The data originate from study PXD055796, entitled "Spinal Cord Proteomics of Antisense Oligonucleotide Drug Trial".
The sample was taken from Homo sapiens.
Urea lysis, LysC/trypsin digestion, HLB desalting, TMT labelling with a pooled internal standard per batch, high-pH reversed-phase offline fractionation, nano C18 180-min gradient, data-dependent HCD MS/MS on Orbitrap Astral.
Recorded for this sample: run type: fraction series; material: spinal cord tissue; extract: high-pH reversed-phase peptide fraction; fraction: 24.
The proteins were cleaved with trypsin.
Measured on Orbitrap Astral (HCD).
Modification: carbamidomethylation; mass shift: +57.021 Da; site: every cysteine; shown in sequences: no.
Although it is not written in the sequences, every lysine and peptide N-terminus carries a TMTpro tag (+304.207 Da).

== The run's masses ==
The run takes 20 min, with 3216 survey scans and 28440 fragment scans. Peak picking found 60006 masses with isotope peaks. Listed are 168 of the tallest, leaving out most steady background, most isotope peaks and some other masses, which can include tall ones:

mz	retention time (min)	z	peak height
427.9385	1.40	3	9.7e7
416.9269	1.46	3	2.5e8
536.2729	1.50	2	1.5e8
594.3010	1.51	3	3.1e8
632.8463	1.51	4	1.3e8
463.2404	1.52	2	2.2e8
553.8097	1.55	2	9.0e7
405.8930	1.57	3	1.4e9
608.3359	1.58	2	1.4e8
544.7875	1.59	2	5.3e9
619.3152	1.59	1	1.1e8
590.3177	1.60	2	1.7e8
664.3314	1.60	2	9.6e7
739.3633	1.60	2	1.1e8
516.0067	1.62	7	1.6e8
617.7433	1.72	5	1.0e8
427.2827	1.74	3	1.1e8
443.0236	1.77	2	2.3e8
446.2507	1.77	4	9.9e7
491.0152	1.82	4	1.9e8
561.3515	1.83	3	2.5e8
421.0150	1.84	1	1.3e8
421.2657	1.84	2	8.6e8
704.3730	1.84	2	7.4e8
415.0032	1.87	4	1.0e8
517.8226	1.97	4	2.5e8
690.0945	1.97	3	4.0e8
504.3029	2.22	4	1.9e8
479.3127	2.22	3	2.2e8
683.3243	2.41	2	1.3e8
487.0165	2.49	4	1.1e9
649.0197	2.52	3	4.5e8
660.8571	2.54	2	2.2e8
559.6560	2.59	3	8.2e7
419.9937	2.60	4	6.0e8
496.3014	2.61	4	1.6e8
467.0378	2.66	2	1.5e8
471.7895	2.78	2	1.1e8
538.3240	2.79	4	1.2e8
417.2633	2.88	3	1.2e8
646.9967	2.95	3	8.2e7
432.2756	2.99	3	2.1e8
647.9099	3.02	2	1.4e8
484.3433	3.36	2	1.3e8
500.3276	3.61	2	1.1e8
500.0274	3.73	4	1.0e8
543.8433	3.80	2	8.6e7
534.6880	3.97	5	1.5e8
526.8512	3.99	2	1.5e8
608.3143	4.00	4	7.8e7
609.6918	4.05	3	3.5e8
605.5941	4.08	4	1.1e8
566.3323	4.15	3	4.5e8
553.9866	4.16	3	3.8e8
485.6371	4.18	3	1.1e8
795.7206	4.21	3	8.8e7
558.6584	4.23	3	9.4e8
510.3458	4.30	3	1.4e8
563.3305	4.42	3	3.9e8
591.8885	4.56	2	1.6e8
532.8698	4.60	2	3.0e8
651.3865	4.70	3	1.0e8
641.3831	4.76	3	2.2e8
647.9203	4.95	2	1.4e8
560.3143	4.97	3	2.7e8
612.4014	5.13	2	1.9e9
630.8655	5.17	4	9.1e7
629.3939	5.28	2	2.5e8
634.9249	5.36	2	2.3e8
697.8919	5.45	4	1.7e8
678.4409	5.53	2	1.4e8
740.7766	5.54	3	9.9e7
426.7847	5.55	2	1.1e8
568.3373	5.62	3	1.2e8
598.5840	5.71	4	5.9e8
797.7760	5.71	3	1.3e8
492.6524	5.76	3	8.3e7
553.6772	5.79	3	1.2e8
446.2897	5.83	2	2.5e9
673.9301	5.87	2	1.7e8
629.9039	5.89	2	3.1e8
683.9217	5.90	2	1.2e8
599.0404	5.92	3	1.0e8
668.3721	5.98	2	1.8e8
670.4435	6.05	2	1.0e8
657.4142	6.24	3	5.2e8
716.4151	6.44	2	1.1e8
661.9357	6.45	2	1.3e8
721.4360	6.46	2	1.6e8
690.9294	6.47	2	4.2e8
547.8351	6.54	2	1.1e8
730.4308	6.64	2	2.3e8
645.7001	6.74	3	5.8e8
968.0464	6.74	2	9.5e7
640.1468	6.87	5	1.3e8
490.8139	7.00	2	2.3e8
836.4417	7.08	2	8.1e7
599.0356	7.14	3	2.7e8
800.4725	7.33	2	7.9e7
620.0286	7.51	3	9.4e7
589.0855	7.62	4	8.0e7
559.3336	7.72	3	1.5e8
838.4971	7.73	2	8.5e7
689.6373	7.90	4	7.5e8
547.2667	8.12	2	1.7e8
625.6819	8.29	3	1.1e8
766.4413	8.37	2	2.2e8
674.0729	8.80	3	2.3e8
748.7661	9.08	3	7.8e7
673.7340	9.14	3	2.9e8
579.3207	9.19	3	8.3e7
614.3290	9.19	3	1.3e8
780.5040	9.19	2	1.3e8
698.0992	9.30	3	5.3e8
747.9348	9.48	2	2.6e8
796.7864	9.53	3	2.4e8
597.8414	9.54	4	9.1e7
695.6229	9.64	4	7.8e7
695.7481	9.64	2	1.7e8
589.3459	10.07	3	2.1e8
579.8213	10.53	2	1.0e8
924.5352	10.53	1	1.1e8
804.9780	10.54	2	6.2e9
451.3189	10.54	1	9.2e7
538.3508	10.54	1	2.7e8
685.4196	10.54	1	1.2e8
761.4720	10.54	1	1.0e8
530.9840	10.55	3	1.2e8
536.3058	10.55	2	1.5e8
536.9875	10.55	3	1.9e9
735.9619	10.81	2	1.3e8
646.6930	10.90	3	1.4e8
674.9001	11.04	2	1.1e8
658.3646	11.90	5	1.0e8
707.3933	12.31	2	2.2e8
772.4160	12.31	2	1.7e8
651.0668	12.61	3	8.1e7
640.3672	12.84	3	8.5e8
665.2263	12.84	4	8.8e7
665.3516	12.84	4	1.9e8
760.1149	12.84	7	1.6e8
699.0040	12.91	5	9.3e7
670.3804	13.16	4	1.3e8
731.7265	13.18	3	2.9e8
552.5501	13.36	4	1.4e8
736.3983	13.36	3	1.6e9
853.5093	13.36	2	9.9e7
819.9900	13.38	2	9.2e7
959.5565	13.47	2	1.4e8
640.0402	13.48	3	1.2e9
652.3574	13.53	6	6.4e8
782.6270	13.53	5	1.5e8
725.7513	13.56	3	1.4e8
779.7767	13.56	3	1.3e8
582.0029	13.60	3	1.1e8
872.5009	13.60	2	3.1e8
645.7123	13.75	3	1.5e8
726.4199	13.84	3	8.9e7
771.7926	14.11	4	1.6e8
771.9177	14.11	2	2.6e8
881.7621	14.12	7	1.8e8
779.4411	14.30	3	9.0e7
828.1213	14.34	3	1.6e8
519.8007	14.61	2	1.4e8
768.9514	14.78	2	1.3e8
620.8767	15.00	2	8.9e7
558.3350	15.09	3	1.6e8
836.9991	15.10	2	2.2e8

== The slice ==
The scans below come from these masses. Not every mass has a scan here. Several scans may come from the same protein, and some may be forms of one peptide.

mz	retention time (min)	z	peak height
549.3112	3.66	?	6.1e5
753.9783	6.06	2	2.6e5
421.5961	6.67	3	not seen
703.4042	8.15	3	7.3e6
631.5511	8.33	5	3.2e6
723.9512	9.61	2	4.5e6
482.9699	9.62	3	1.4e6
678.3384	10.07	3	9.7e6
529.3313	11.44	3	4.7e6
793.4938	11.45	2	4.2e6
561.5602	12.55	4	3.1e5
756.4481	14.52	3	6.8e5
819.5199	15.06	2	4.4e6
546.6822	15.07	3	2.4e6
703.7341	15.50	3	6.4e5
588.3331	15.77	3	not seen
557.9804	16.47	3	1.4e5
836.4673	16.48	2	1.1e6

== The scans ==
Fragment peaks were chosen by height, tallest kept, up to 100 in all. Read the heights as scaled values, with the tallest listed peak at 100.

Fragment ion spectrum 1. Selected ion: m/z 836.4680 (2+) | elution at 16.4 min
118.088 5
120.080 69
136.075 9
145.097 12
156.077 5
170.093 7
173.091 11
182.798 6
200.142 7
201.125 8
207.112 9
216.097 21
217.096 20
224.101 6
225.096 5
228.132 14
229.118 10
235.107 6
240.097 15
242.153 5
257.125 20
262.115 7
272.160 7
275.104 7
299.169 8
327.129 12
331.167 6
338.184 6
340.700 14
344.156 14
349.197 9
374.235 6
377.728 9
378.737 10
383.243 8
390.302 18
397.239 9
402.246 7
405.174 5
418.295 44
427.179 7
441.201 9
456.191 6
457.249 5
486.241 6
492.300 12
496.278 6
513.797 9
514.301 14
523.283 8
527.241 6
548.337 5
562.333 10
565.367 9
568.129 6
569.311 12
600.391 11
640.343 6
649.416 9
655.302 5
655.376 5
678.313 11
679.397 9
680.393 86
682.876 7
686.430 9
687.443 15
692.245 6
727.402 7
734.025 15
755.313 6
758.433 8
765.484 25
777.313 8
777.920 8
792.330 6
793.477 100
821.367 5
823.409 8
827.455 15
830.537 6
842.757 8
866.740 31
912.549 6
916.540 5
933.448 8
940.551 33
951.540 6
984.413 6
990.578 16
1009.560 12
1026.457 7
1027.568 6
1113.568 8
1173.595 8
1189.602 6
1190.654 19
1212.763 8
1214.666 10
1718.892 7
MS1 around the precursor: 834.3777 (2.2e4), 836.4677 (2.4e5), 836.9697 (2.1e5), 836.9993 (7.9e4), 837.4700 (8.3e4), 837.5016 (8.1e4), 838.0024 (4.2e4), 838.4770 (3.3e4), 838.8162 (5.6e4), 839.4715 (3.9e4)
Annotation: 118.088 y1 +V, 418.295 b1 +L, 565.367 b2 +F, 680.393 b3 +D, 793.477 b4 +I, 940.551 b5 +F, 1027.568 b6 +S, 201.125 y2-H2O, 272.160 y3-H2O, 1009.560 b6-H2O, 390.302 a1, 765.484 a4, 912.549 a5, 827.455 parent-H2O 2+, 299.169 internal-QVA, 344.156 internal-SQQ, 120.080 imm. F
Proposed sequence: LFDIFSQQVATV
Estimated confidence: confident, 99%
Alternative assignments: nothing close
From: Vacuolar protein sorting-associated protein 35 (VPS35, Q96QK1)

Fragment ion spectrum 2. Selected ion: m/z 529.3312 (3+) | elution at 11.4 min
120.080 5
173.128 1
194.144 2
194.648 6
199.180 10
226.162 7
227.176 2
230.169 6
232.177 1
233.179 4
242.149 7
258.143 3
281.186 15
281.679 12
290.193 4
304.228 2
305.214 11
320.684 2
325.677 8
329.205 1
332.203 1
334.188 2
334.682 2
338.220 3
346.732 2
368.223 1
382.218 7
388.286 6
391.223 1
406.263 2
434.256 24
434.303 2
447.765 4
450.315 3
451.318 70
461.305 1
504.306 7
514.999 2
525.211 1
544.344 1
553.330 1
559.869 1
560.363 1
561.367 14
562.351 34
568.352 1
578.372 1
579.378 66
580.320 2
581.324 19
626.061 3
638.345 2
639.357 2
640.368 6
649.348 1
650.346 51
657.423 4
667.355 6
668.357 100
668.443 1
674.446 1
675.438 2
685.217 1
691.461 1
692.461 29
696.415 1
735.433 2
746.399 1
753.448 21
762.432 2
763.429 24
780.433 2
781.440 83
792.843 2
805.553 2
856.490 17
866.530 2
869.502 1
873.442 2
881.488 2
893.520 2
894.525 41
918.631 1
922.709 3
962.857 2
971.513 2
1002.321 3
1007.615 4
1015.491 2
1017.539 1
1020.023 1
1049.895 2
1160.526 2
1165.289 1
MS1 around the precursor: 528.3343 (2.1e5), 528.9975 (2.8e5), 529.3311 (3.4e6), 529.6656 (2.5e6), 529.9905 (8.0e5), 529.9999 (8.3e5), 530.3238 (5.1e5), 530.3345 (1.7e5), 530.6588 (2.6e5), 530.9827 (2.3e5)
Annotation: 451.318 y1 +K, 226.162 y1 2+, 579.378 y2 +Q, 290.193 y2 2+, 692.461 y3 +L, 346.732 y3 2+, 805.553 y4 +L, 918.631 y5 +I, 434.256 b1 +E, 581.324 b2 +F, 668.357 b3 +S, 781.440 b4 +I, 894.525 b5 +L, 1007.615 b6 +L, 561.367 y2-H2O, 562.351 y2-NH3, 281.679 y2-NH3 2+, 674.446 y3-H2O, 675.438 y3-NH3, 338.220 y3-NH3 2+, 568.352 y7-NH3 2+, 650.346 b3-H2O, 763.429 b4-H2O, 406.263 a1, 553.330 a2, 640.368 a3, 753.448 a4, 866.530 a5, 199.180 internal-IL-CO, 227.176 internal-IL, 242.149 internal-LQ, 120.080 imm. F, 305.214 tag ion
Proposed sequence: EFSILLQK
Estimated confidence: confident, 99%
Alternative assignments: nothing close
From: Dystonin (DST, Q03001)

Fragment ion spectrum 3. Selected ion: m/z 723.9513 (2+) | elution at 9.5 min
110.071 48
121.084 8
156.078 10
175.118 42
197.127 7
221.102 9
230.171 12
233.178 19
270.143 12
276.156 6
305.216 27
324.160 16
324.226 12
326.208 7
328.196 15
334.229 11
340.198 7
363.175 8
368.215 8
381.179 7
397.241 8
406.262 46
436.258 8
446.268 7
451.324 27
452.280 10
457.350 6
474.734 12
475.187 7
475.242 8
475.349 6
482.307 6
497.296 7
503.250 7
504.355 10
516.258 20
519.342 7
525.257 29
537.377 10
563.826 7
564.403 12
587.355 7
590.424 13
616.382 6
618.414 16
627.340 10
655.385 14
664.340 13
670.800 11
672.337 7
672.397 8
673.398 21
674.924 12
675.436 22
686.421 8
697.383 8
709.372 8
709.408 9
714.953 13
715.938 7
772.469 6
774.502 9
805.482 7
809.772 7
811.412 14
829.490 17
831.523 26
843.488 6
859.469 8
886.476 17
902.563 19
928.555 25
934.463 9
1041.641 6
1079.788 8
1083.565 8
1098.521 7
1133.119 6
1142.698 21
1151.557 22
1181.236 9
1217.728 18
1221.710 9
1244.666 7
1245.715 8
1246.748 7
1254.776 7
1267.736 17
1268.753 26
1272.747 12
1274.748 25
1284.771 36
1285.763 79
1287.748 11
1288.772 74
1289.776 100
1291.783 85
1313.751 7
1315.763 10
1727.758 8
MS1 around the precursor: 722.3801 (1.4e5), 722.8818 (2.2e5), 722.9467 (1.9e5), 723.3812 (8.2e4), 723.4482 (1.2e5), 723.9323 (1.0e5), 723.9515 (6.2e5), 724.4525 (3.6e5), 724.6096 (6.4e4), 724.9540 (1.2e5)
Annotation: 175.118 y1 +R, 616.382 y6, 673.398 y7 +G, 772.469 y8 +V, 829.490 y9 +G, 928.555 y10 +V, 1041.641 y11 +L, 406.262 b1 +T, 519.342 b2 +L, 618.414 b3 +V, 675.436 b4 +G, 774.502 b5 +V, 831.523 b6 +G, 902.563 b7 +A, 328.196 y3-NH3, 655.385 y7-H2O, 1254.776 b11-H2O, 590.424 a3, 714.953 parent-H2O 2+, 305.216 tag ion
Proposed sequence: TLVGVGASLGLR
Estimated confidence: confident, 99%
Alternative assignments: nothing close
From: Thymidine phosphorylase (TYMP, P19971)

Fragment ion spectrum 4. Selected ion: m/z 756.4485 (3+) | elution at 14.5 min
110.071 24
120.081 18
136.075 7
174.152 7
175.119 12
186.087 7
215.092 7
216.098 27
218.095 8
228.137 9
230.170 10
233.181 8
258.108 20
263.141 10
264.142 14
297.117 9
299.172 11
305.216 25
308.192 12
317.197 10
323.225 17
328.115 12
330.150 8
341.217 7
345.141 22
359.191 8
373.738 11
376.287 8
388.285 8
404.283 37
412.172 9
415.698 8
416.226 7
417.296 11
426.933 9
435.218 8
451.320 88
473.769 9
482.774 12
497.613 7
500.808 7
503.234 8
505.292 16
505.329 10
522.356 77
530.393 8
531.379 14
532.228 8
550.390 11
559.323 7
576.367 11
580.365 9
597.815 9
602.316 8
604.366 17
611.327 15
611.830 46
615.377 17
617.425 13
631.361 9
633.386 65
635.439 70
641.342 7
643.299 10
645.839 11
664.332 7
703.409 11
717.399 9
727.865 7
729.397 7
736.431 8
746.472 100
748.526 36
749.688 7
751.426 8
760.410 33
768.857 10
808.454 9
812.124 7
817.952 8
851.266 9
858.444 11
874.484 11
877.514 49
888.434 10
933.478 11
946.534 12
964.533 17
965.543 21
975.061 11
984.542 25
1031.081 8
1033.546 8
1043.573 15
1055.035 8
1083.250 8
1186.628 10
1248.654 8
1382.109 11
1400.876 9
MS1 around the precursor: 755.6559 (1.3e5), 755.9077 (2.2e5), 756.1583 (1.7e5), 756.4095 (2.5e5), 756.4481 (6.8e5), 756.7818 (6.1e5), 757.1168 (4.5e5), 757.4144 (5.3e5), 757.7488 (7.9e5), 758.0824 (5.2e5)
Annotation: 451.320 y1 +K, 522.356 y2 +A, 635.439 y3 +L, 748.526 y4 +L, 404.283 b1 +V, 505.329 b2 +T, 633.386 b3 +Q, 746.472 b4 +L, 877.514 b5 +M, 964.533 b6 +S, 615.377 b3-H2O, 946.534 b6-H2O, 376.287 a1, 299.172 internal-ANL, 341.217 internal-NLL, 345.141 internal-SQE, 305.216 tag ion
Proposed sequence: VTQLMSQEANLLLAK
Estimated confidence: confident, 99%
Alternative assignments: nothing close
From: Kinesin-like protein KIF21B (KIF21B, O75037)

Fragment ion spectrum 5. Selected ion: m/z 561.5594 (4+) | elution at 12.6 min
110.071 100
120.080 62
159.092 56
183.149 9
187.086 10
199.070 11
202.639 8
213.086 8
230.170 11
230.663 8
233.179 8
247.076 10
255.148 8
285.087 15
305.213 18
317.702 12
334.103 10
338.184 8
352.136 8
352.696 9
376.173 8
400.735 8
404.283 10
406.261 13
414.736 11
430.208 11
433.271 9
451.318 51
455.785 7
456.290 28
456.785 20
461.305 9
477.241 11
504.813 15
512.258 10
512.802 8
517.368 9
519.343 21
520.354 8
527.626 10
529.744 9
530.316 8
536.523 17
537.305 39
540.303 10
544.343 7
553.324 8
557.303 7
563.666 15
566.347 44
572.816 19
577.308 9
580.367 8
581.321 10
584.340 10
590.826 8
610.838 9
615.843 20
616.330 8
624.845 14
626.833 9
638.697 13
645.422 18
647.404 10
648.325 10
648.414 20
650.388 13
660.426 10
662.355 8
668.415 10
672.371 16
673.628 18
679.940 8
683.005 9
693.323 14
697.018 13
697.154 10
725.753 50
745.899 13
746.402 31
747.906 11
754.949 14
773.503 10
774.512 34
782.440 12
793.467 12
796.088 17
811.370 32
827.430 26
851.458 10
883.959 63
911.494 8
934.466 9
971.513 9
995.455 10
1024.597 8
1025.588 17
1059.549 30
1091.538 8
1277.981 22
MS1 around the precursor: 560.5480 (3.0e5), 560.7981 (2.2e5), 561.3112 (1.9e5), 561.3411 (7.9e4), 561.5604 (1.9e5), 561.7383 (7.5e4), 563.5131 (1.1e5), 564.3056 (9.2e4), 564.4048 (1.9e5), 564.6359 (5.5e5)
Annotation: 451.318 y1 +K, 566.347 y2 +D, 406.261 b1 +T, 537.305 b2 +M, 650.388 b3 +L, 911.494 b5 +FN, 1024.597 b6 +I, 581.321 b7 2+ +H, 624.845 b8 2+ +S, 745.899 b10 2+ +LE, 572.816 b7-NH3 2+, 615.843 b8-H2O 2+, 616.330 b8-NH3 2+, 672.371 b9-H2O 2+, 338.184 internal-IHS, 512.258 internal-FNIH, 110.071 imm. H, 120.080 imm. F, 159.092 imm. W, 305.213 tag ion, 746.402 b10 2+ 13C
Proposed sequence: TMLFNIHSLEWDK isolated at M+1
Estimated confidence: confident, 99%
Alternative assignments: nothing close
From: Glycerol kinase 2 (GK2, Q14410) (or a close relative)

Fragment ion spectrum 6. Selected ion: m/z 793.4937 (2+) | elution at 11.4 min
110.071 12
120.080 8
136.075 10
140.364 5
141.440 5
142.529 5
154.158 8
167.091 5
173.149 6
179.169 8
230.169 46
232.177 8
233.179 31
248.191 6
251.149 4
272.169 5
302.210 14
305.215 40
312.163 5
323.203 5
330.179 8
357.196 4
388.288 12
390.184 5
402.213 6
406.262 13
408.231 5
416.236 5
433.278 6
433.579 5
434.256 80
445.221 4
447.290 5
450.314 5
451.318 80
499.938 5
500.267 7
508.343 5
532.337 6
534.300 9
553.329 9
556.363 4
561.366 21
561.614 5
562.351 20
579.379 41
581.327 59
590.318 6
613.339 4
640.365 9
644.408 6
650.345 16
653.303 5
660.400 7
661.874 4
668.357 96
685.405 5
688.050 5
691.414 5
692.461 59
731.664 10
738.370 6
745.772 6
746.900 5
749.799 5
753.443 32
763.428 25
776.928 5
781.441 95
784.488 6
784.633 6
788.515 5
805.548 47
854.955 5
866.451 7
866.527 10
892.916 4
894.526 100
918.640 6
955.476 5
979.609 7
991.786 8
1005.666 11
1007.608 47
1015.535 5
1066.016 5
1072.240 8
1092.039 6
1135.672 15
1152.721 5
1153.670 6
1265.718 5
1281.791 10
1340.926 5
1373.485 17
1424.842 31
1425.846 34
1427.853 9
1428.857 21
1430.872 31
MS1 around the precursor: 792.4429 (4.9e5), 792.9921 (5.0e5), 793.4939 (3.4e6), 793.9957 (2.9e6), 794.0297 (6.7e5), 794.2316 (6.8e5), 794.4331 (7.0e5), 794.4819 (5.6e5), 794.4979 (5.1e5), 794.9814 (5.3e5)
The same neutral mass as scan 2, at another charge and at about the same time. Shared peaks include scan 2's b4, b5, b6, y1, y2, y3, y4 and y5.
Annotation: 451.318 y1 +K, 579.379 y2 +Q, 692.461 y3 +L, 805.548 y4 +L, 918.640 y5 +I, 1005.666 y6 +S, 1152.721 y7 +F, 434.256 b1 +E, 581.327 b2 +F, 668.357 b3 +S, 781.441 b4 +I, 894.526 b5 +L, 1007.608 b6 +L, 1135.672 b7 +Q, 561.366 y2-H2O, 562.351 y2-NH3, 788.515 y4-NH3, 650.345 b3-H2O, 763.428 b4-H2O, 406.262 a1, 553.329 a2, 640.365 a3, 753.443 a4, 866.527 a5, 979.609 a6, 784.488 parent-H2O 2+, 120.080 imm. F, 305.215 tag ion
Proposed sequence: EFSILLQK
Estimated confidence: confident, 99%
Alternative assignments: nothing close
From: Dystonin (DST, Q03001)

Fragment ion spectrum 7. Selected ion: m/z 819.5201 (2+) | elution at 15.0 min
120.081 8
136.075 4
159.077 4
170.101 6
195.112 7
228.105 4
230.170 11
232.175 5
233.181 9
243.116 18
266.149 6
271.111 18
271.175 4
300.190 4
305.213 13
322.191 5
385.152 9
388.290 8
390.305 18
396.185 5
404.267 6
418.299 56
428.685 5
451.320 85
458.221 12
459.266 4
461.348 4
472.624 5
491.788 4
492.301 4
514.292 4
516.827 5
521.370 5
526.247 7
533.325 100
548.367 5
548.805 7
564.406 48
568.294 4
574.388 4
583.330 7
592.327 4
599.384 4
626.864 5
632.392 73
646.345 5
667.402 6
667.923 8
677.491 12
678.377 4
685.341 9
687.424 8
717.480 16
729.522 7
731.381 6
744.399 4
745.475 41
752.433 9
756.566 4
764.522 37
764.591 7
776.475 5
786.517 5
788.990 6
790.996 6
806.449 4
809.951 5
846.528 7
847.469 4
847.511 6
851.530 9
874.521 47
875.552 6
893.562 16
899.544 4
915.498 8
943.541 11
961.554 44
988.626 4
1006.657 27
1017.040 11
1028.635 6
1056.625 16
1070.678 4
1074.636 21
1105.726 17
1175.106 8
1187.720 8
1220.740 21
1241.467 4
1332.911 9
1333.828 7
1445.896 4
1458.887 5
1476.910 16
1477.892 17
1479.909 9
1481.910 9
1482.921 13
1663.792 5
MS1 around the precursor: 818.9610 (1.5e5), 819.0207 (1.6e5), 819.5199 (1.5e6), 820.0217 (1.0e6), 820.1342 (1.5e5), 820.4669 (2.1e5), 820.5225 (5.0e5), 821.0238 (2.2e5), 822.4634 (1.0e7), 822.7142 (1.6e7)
Annotation: 451.320 y1 +K, 564.406 y2 +I, 677.491 y3 +L, 764.522 y4 +S, 893.562 y5 +E, 1006.657 y6 +L, 1105.726 y7 +V, 1220.740 y8 +D, 418.299 b1 +L, 533.325 b2 +D, 632.392 b3 +V, 745.475 b4 +L, 874.521 b5 +E, 961.554 b6 +S, 1074.636 b7 +L, 1187.720 b8 +I, 875.552 y5-H2O, 988.626 y6-H2O, 943.541 b6-H2O, 1056.625 b7-H2O, 390.305 a1, 717.480 a4, 846.528 a5, 305.213 tag ion
Proposed sequence: LDVLESLIK
Estimated confidence: confident, 99%
Alternative assignments: nothing close
From: Dystonin (DST, Q03001)

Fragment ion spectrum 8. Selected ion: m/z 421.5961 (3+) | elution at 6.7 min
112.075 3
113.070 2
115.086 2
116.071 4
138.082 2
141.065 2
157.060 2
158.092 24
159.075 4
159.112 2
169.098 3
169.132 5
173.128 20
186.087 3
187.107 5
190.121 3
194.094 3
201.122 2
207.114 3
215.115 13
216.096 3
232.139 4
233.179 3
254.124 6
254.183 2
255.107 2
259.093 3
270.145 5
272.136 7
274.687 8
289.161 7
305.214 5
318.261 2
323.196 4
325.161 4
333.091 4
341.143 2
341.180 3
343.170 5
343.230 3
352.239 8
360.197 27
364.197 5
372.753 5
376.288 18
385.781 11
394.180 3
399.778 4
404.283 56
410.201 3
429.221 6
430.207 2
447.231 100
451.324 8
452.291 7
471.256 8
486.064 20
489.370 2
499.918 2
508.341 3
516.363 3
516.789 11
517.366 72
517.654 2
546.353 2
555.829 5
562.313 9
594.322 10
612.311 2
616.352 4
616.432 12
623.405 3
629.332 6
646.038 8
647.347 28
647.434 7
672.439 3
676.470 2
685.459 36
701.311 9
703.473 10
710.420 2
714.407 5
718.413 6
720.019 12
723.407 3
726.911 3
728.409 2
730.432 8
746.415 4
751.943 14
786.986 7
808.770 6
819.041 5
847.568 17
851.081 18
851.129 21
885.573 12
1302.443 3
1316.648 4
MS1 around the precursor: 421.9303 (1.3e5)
Annotation: 232.139 y2 +GR, 289.161 y3 +G, 360.197 y4 +A, 447.231 y5 +S, 647.347 y7 +SL, 746.415 y8 +V, 404.283 b1 +V, 517.366 b2 +L, 616.432 b3 +V, 703.473 b4 +S, 158.092 y1-NH3, 215.115 y2-NH3, 272.136 y3-NH3, 343.170 y4-NH3, 429.221 y5-H2O, 430.207 y5-NH3, 629.332 y7-H2O, 728.409 y8-H2O, 685.459 b4-H2O, 885.573 b6-H2O, 376.288 a1, 489.370 a2, 141.065 internal-SA-H2O, 159.075 internal-SA, 159.112 internal-VS-CO, 169.098 internal-VS-H2O, 173.128 internal-SL-CO, 186.087 internal-AGG, 187.107 internal-VS, 201.122 internal-SL, 216.096 internal-SAG, 305.214 tag ion
Proposed sequence: VLVSLSAGGR
Estimated confidence: confident, 99%
Alternative assignments: nothing close
From: Annexin A4 (ANXA4, P09525)

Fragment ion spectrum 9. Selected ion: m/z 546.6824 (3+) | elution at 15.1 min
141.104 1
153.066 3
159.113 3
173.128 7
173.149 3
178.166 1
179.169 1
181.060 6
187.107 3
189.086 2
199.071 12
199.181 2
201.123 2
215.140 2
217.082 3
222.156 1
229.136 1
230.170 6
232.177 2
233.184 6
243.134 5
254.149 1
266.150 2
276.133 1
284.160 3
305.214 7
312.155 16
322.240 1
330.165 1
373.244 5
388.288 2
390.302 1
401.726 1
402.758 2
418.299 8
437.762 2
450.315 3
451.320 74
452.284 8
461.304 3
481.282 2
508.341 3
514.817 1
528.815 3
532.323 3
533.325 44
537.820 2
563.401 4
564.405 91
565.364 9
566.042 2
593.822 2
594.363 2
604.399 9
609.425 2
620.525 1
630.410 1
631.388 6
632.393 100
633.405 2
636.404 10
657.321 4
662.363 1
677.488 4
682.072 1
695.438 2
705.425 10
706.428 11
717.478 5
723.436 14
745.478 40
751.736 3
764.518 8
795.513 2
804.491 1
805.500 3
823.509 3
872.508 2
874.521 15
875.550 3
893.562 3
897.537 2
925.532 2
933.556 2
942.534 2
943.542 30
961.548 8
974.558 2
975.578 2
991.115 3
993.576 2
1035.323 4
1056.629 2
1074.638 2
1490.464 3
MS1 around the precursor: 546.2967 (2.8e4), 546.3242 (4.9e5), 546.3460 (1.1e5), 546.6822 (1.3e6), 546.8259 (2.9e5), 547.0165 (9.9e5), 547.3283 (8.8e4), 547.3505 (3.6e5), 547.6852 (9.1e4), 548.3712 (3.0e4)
Same neutral mass as scan 7, in a different charge state and at about the same time. Shared peaks include that scan's b5, b6, b7, y1, y2, y3, y4 and y5.
Annotation: 451.320 y1 +K, 564.405 y2 +I, 677.488 y3 +L, 764.518 y4 +S, 893.562 y5 +E, 418.299 b1 +L, 533.325 b2 +D, 632.393 b3 +V, 745.478 b4 +L, 874.521 b5 +E, 961.548 b6 +S, 1074.638 b7 +L, 875.550 y5-H2O, 943.542 b6-H2O, 1056.629 b7-H2O, 390.302 a1, 604.399 a3, 717.478 a4, 933.556 a6, 173.128 internal-SL-CO, 189.086 internal-ES-CO, 199.071 internal-ES-H2O, 201.123 internal-SL, 215.140 internal-LE-CO, 217.082 internal-ES, 243.134 internal-LE, 312.155 internal-LES-H2O, 330.165 internal-LES, 305.214 tag ion
Proposed sequence: LDVLESLIK
Estimated confidence: confident, 99%
Alternative assignments: nothing close
From: Dystonin (DST, Q03001)

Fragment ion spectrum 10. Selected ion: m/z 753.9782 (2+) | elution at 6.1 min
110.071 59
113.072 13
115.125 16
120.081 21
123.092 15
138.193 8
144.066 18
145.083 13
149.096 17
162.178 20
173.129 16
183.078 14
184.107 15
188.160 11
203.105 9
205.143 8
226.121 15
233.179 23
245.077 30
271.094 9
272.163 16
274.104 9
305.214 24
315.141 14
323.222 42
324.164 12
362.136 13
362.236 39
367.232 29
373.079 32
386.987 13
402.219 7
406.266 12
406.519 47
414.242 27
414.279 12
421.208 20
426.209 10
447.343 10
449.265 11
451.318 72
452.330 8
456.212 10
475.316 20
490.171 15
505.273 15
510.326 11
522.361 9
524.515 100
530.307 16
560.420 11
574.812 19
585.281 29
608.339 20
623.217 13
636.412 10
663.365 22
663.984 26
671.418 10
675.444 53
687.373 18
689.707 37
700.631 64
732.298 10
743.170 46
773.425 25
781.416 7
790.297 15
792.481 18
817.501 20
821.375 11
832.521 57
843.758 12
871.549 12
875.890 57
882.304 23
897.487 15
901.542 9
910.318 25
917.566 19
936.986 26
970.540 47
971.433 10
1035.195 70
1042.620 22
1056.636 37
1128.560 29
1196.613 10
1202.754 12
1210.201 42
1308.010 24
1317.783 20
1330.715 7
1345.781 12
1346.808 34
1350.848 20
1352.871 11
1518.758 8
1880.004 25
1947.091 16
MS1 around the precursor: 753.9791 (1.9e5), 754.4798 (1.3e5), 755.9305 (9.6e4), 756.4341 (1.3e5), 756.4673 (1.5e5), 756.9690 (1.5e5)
Annotation: 451.318 y1 +K, 522.361 y2 +A, 636.412 y4 +GG, 832.521 y6 +PV, 362.236 b1 +G, 475.316 b2 +I, 675.444 b4 +IS, 871.549 b6 +PV, 1056.636 b9 +GGA, 901.542 y7-H2O, 560.420 a3, 305.214 tag ion
Proposed sequence: GIISPVGGAK
Estimated confidence: fairly confident, 90%
Alternative assignments: nothing close
From: Kinesin-like protein KIF21B (KIF21B, O75037)

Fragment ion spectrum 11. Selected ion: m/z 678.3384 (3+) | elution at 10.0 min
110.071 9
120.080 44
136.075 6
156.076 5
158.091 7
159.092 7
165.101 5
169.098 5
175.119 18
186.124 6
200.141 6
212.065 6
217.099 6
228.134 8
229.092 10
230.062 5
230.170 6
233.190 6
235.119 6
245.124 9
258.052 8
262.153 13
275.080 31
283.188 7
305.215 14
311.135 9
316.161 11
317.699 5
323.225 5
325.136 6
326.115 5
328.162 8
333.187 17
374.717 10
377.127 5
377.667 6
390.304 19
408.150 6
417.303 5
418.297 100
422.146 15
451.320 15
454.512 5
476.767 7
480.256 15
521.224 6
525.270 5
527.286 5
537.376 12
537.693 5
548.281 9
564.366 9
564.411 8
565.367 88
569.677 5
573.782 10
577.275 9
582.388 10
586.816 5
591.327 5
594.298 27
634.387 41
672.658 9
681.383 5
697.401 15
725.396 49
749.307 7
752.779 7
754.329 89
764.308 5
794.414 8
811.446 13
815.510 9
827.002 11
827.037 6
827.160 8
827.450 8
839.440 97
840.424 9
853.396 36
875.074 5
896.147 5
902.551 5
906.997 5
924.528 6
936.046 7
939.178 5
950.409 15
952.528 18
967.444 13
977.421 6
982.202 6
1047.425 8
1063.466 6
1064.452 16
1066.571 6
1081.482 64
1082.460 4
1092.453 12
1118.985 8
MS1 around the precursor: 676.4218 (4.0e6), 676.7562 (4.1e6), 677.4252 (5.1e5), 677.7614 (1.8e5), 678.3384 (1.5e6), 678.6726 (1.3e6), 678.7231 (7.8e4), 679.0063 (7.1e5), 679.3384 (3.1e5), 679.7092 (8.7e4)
Annotation: 175.119 y1 +R, 262.153 y2 +S, 333.187 y3 +A, 480.256 y4 +F, 594.298 y5 +N, 754.329 y6 +C, 377.667 y6 2+, 853.396 y7 +V, 967.444 y8 +N, 1081.482 y9 +N, 418.297 b1 +L, 565.367 b2 +F, 725.396 b3 +C, 839.440 b4 +N, 952.528 b5 +I, 1066.571 b6 +N, 158.091 y1-NH3, 245.124 y2-NH3, 316.161 y3-NH3, 577.275 y5-NH3, 950.409 y8-NH3, 1063.466 y9-H2O, 1064.452 y9-NH3, 390.304 a1, 537.376 a2, 697.401 a3, 811.446 a4, 924.528 a5, 672.658 parent-NH3 3+, 228.134 internal-NI, 229.092 internal-NN, 275.080 internal-CN, 328.162 internal-NNV, 422.146 internal-FCN, 120.080 imm. F, 305.215 tag ion
Proposed sequence: LFCNINNVCNFASR
Estimated confidence: confident, 99%
Alternative assignments: nothing close
From: Collagen alpha-1(IV) chain (COL4A1, P02462)

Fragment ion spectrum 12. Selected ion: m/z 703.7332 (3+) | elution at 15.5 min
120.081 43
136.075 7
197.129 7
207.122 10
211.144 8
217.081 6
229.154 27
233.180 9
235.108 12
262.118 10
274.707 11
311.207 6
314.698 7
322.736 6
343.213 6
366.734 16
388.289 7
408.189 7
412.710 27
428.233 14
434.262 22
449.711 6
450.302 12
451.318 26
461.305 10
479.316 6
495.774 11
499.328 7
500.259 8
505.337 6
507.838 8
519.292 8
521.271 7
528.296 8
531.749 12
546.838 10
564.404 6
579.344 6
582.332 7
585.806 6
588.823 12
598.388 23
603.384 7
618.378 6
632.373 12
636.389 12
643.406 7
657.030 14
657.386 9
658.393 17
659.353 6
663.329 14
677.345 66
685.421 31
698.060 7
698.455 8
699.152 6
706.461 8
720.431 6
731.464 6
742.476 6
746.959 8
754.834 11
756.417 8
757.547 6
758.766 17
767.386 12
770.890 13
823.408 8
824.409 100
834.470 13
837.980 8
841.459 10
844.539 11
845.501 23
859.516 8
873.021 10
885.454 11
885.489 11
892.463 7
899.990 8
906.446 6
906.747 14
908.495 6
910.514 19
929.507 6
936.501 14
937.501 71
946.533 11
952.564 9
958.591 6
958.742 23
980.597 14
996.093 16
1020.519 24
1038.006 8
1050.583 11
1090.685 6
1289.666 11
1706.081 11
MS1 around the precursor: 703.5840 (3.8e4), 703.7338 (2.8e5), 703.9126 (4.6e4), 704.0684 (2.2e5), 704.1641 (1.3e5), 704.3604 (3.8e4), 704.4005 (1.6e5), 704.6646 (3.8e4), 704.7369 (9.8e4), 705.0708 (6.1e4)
Annotation: 451.318 y1 +K, 598.388 y2 +F, 685.421 y3 +S, 343.213 y3 2+, 946.533 y5 +NF, 643.406 y8 2+ +ILL, 434.262 b1 +E, 677.345 b4 +GAD, 824.409 b5 +F, 937.501 b6 +I, 1050.583 b7 +L, 929.507 y5-NH3, 698.060 parent-NH3 3+, 120.081 imm. F
Proposed sequence: EGADFILLNFSFK
Estimated confidence: confident, 99%
Alternative assignments: nothing close
From: Ubiquitin-conjugating enzyme E2 Q1 (UBE2Q1, Q7Z7E8)

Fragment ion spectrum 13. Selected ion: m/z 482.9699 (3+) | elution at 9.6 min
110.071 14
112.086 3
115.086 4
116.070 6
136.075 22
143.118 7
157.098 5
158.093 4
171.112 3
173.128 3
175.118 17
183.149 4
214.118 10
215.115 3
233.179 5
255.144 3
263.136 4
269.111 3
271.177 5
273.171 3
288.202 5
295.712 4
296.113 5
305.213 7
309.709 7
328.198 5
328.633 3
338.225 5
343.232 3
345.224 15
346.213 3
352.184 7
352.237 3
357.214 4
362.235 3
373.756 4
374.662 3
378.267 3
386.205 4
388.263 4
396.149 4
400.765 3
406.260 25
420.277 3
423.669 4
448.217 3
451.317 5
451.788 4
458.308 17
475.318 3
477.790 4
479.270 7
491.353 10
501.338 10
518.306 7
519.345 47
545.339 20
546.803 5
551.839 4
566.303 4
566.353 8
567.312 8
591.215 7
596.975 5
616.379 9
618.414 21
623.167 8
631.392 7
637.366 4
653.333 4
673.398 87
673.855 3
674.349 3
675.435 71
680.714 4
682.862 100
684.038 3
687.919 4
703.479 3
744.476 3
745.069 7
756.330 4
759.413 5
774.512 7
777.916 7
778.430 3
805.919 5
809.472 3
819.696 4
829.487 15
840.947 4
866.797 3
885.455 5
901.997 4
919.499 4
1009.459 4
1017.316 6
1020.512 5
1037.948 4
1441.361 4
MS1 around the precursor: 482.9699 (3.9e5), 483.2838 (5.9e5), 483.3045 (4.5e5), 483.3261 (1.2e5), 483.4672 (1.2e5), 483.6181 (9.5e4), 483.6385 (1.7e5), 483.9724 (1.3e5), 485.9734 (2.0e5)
The same neutral mass as scan 3, in a different charge state and at about the same time. Recurring here: scan 3's b1, b2, b3, b4, y1, y6, y7 and y9.
Annotation: 175.118 y1 +R, 288.202 y2 +L, 345.224 y3 +G, 458.308 y4 +L, 545.339 y5 +S, 273.171 y5 2+, 616.379 y6 +A, 673.398 y7 +G, 829.487 y9 +GV, 406.260 b1 +T, 519.345 b2 +L, 618.414 b3 +V, 675.435 b4 +G, 158.093 y1-NH3, 271.177 y2-NH3, 328.198 y3-NH3, 501.338 b2-H2O, 378.267 a1, 491.353 a2, 143.118 internal-LG-CO, 157.098 internal-VG, 171.112 internal-LG, 214.118 internal-GVG, 112.086 imm. R-NH3, 305.213 tag ion
Proposed sequence: TLVGVGASLGLR
Estimated confidence: confident, 99%
Alternative assignments: nothing close
From: Thymidine phosphorylase (TYMP, P19971)

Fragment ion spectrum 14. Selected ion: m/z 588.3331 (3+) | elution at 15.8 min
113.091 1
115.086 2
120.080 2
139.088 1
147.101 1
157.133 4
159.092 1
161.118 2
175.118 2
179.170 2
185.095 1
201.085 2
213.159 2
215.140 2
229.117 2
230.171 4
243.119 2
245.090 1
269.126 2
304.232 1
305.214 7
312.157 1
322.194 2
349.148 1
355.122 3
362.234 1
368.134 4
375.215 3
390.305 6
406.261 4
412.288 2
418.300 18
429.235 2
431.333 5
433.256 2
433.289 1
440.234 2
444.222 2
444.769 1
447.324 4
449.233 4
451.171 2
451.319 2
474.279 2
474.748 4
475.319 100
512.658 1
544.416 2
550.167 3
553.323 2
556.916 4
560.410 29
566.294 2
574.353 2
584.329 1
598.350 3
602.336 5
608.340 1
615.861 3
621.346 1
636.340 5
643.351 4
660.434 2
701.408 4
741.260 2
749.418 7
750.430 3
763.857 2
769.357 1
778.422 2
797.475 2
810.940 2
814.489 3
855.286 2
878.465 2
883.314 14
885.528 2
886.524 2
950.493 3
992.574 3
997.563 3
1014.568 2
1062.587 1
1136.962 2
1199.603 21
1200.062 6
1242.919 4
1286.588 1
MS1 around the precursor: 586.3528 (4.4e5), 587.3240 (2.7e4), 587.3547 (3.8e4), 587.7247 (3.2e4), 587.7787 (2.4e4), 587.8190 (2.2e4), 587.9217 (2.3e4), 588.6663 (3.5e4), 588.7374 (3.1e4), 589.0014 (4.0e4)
Annotation: 175.118 y1 +R, 474.279 y3 +LW, 602.336 y4 +Q, 701.408 y5 +V, 814.489 y6 +I, 885.528 y7 +A, 1014.568 y8 +E, 636.340 b3 +EMA, 749.418 b4 +L, 878.465 b5 +E, 1062.587 b7 +AI, 584.329 y4-H2O, 797.475 y6-NH3, 406.261 a1, 608.340 a3, 159.092 imm. W, 305.214 tag ion, 886.524 y7 13C
Proposed sequence: EMALEAIVQLWR
Estimated confidence: fairly confident, 90%
Alternative assignments: nothing close
From: Golgi-specific brefeldin A-resistance guanine nucleotide exchange factor 1 (GBF1, Q92538)

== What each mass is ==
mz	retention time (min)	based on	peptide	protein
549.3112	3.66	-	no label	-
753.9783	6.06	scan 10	GIISPVGGAK	KIF21B
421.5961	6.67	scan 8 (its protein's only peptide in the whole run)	VLVSLSAGGR	ANXA4 (rests on one peptide)
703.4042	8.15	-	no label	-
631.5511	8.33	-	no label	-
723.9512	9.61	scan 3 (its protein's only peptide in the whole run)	TLVGVGASLGLR	TYMP (rests on one peptide)
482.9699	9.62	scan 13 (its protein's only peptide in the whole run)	TLVGVGASLGLR	TYMP (rests on one peptide)
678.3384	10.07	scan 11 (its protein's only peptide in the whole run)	LFCNINNVCNFASR	COL4A1 (rests on one peptide)
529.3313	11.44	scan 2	EFSILLQK	DST
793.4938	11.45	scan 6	EFSILLQK	DST
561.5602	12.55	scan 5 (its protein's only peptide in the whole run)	TMLFNIHSLEWDK isolated at M+1	GK2 (or a close relative) (rests on one peptide)
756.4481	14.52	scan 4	VTQLMSQEANLLLAK	KIF21B
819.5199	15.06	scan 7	LDVLESLIK	DST
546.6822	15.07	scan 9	LDVLESLIK	DST
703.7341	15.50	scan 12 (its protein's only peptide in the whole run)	EGADFILLNFSFK	UBE2Q1 (rests on one peptide)
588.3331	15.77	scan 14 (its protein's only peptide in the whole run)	EMALEAIVQLWR	GBF1 (rests on one peptide)
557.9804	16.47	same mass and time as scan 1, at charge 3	LFDIFSQQVATV	VPS35
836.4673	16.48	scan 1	LFDIFSQQVATV	VPS35

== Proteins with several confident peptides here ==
- Scans 2, 6, 7 and 9: 2 peptides of Dystonin (DST, Q03001). These scans cover residues 4879-4887 and 5292-5299 of its 7570 residues.
- Scans 4 and 10: 2 peptides of Kinesin-like protein KIF21B (KIF21B, O75037). These scans cover residues 452-466 and 1282-1291 of its 1637 residues.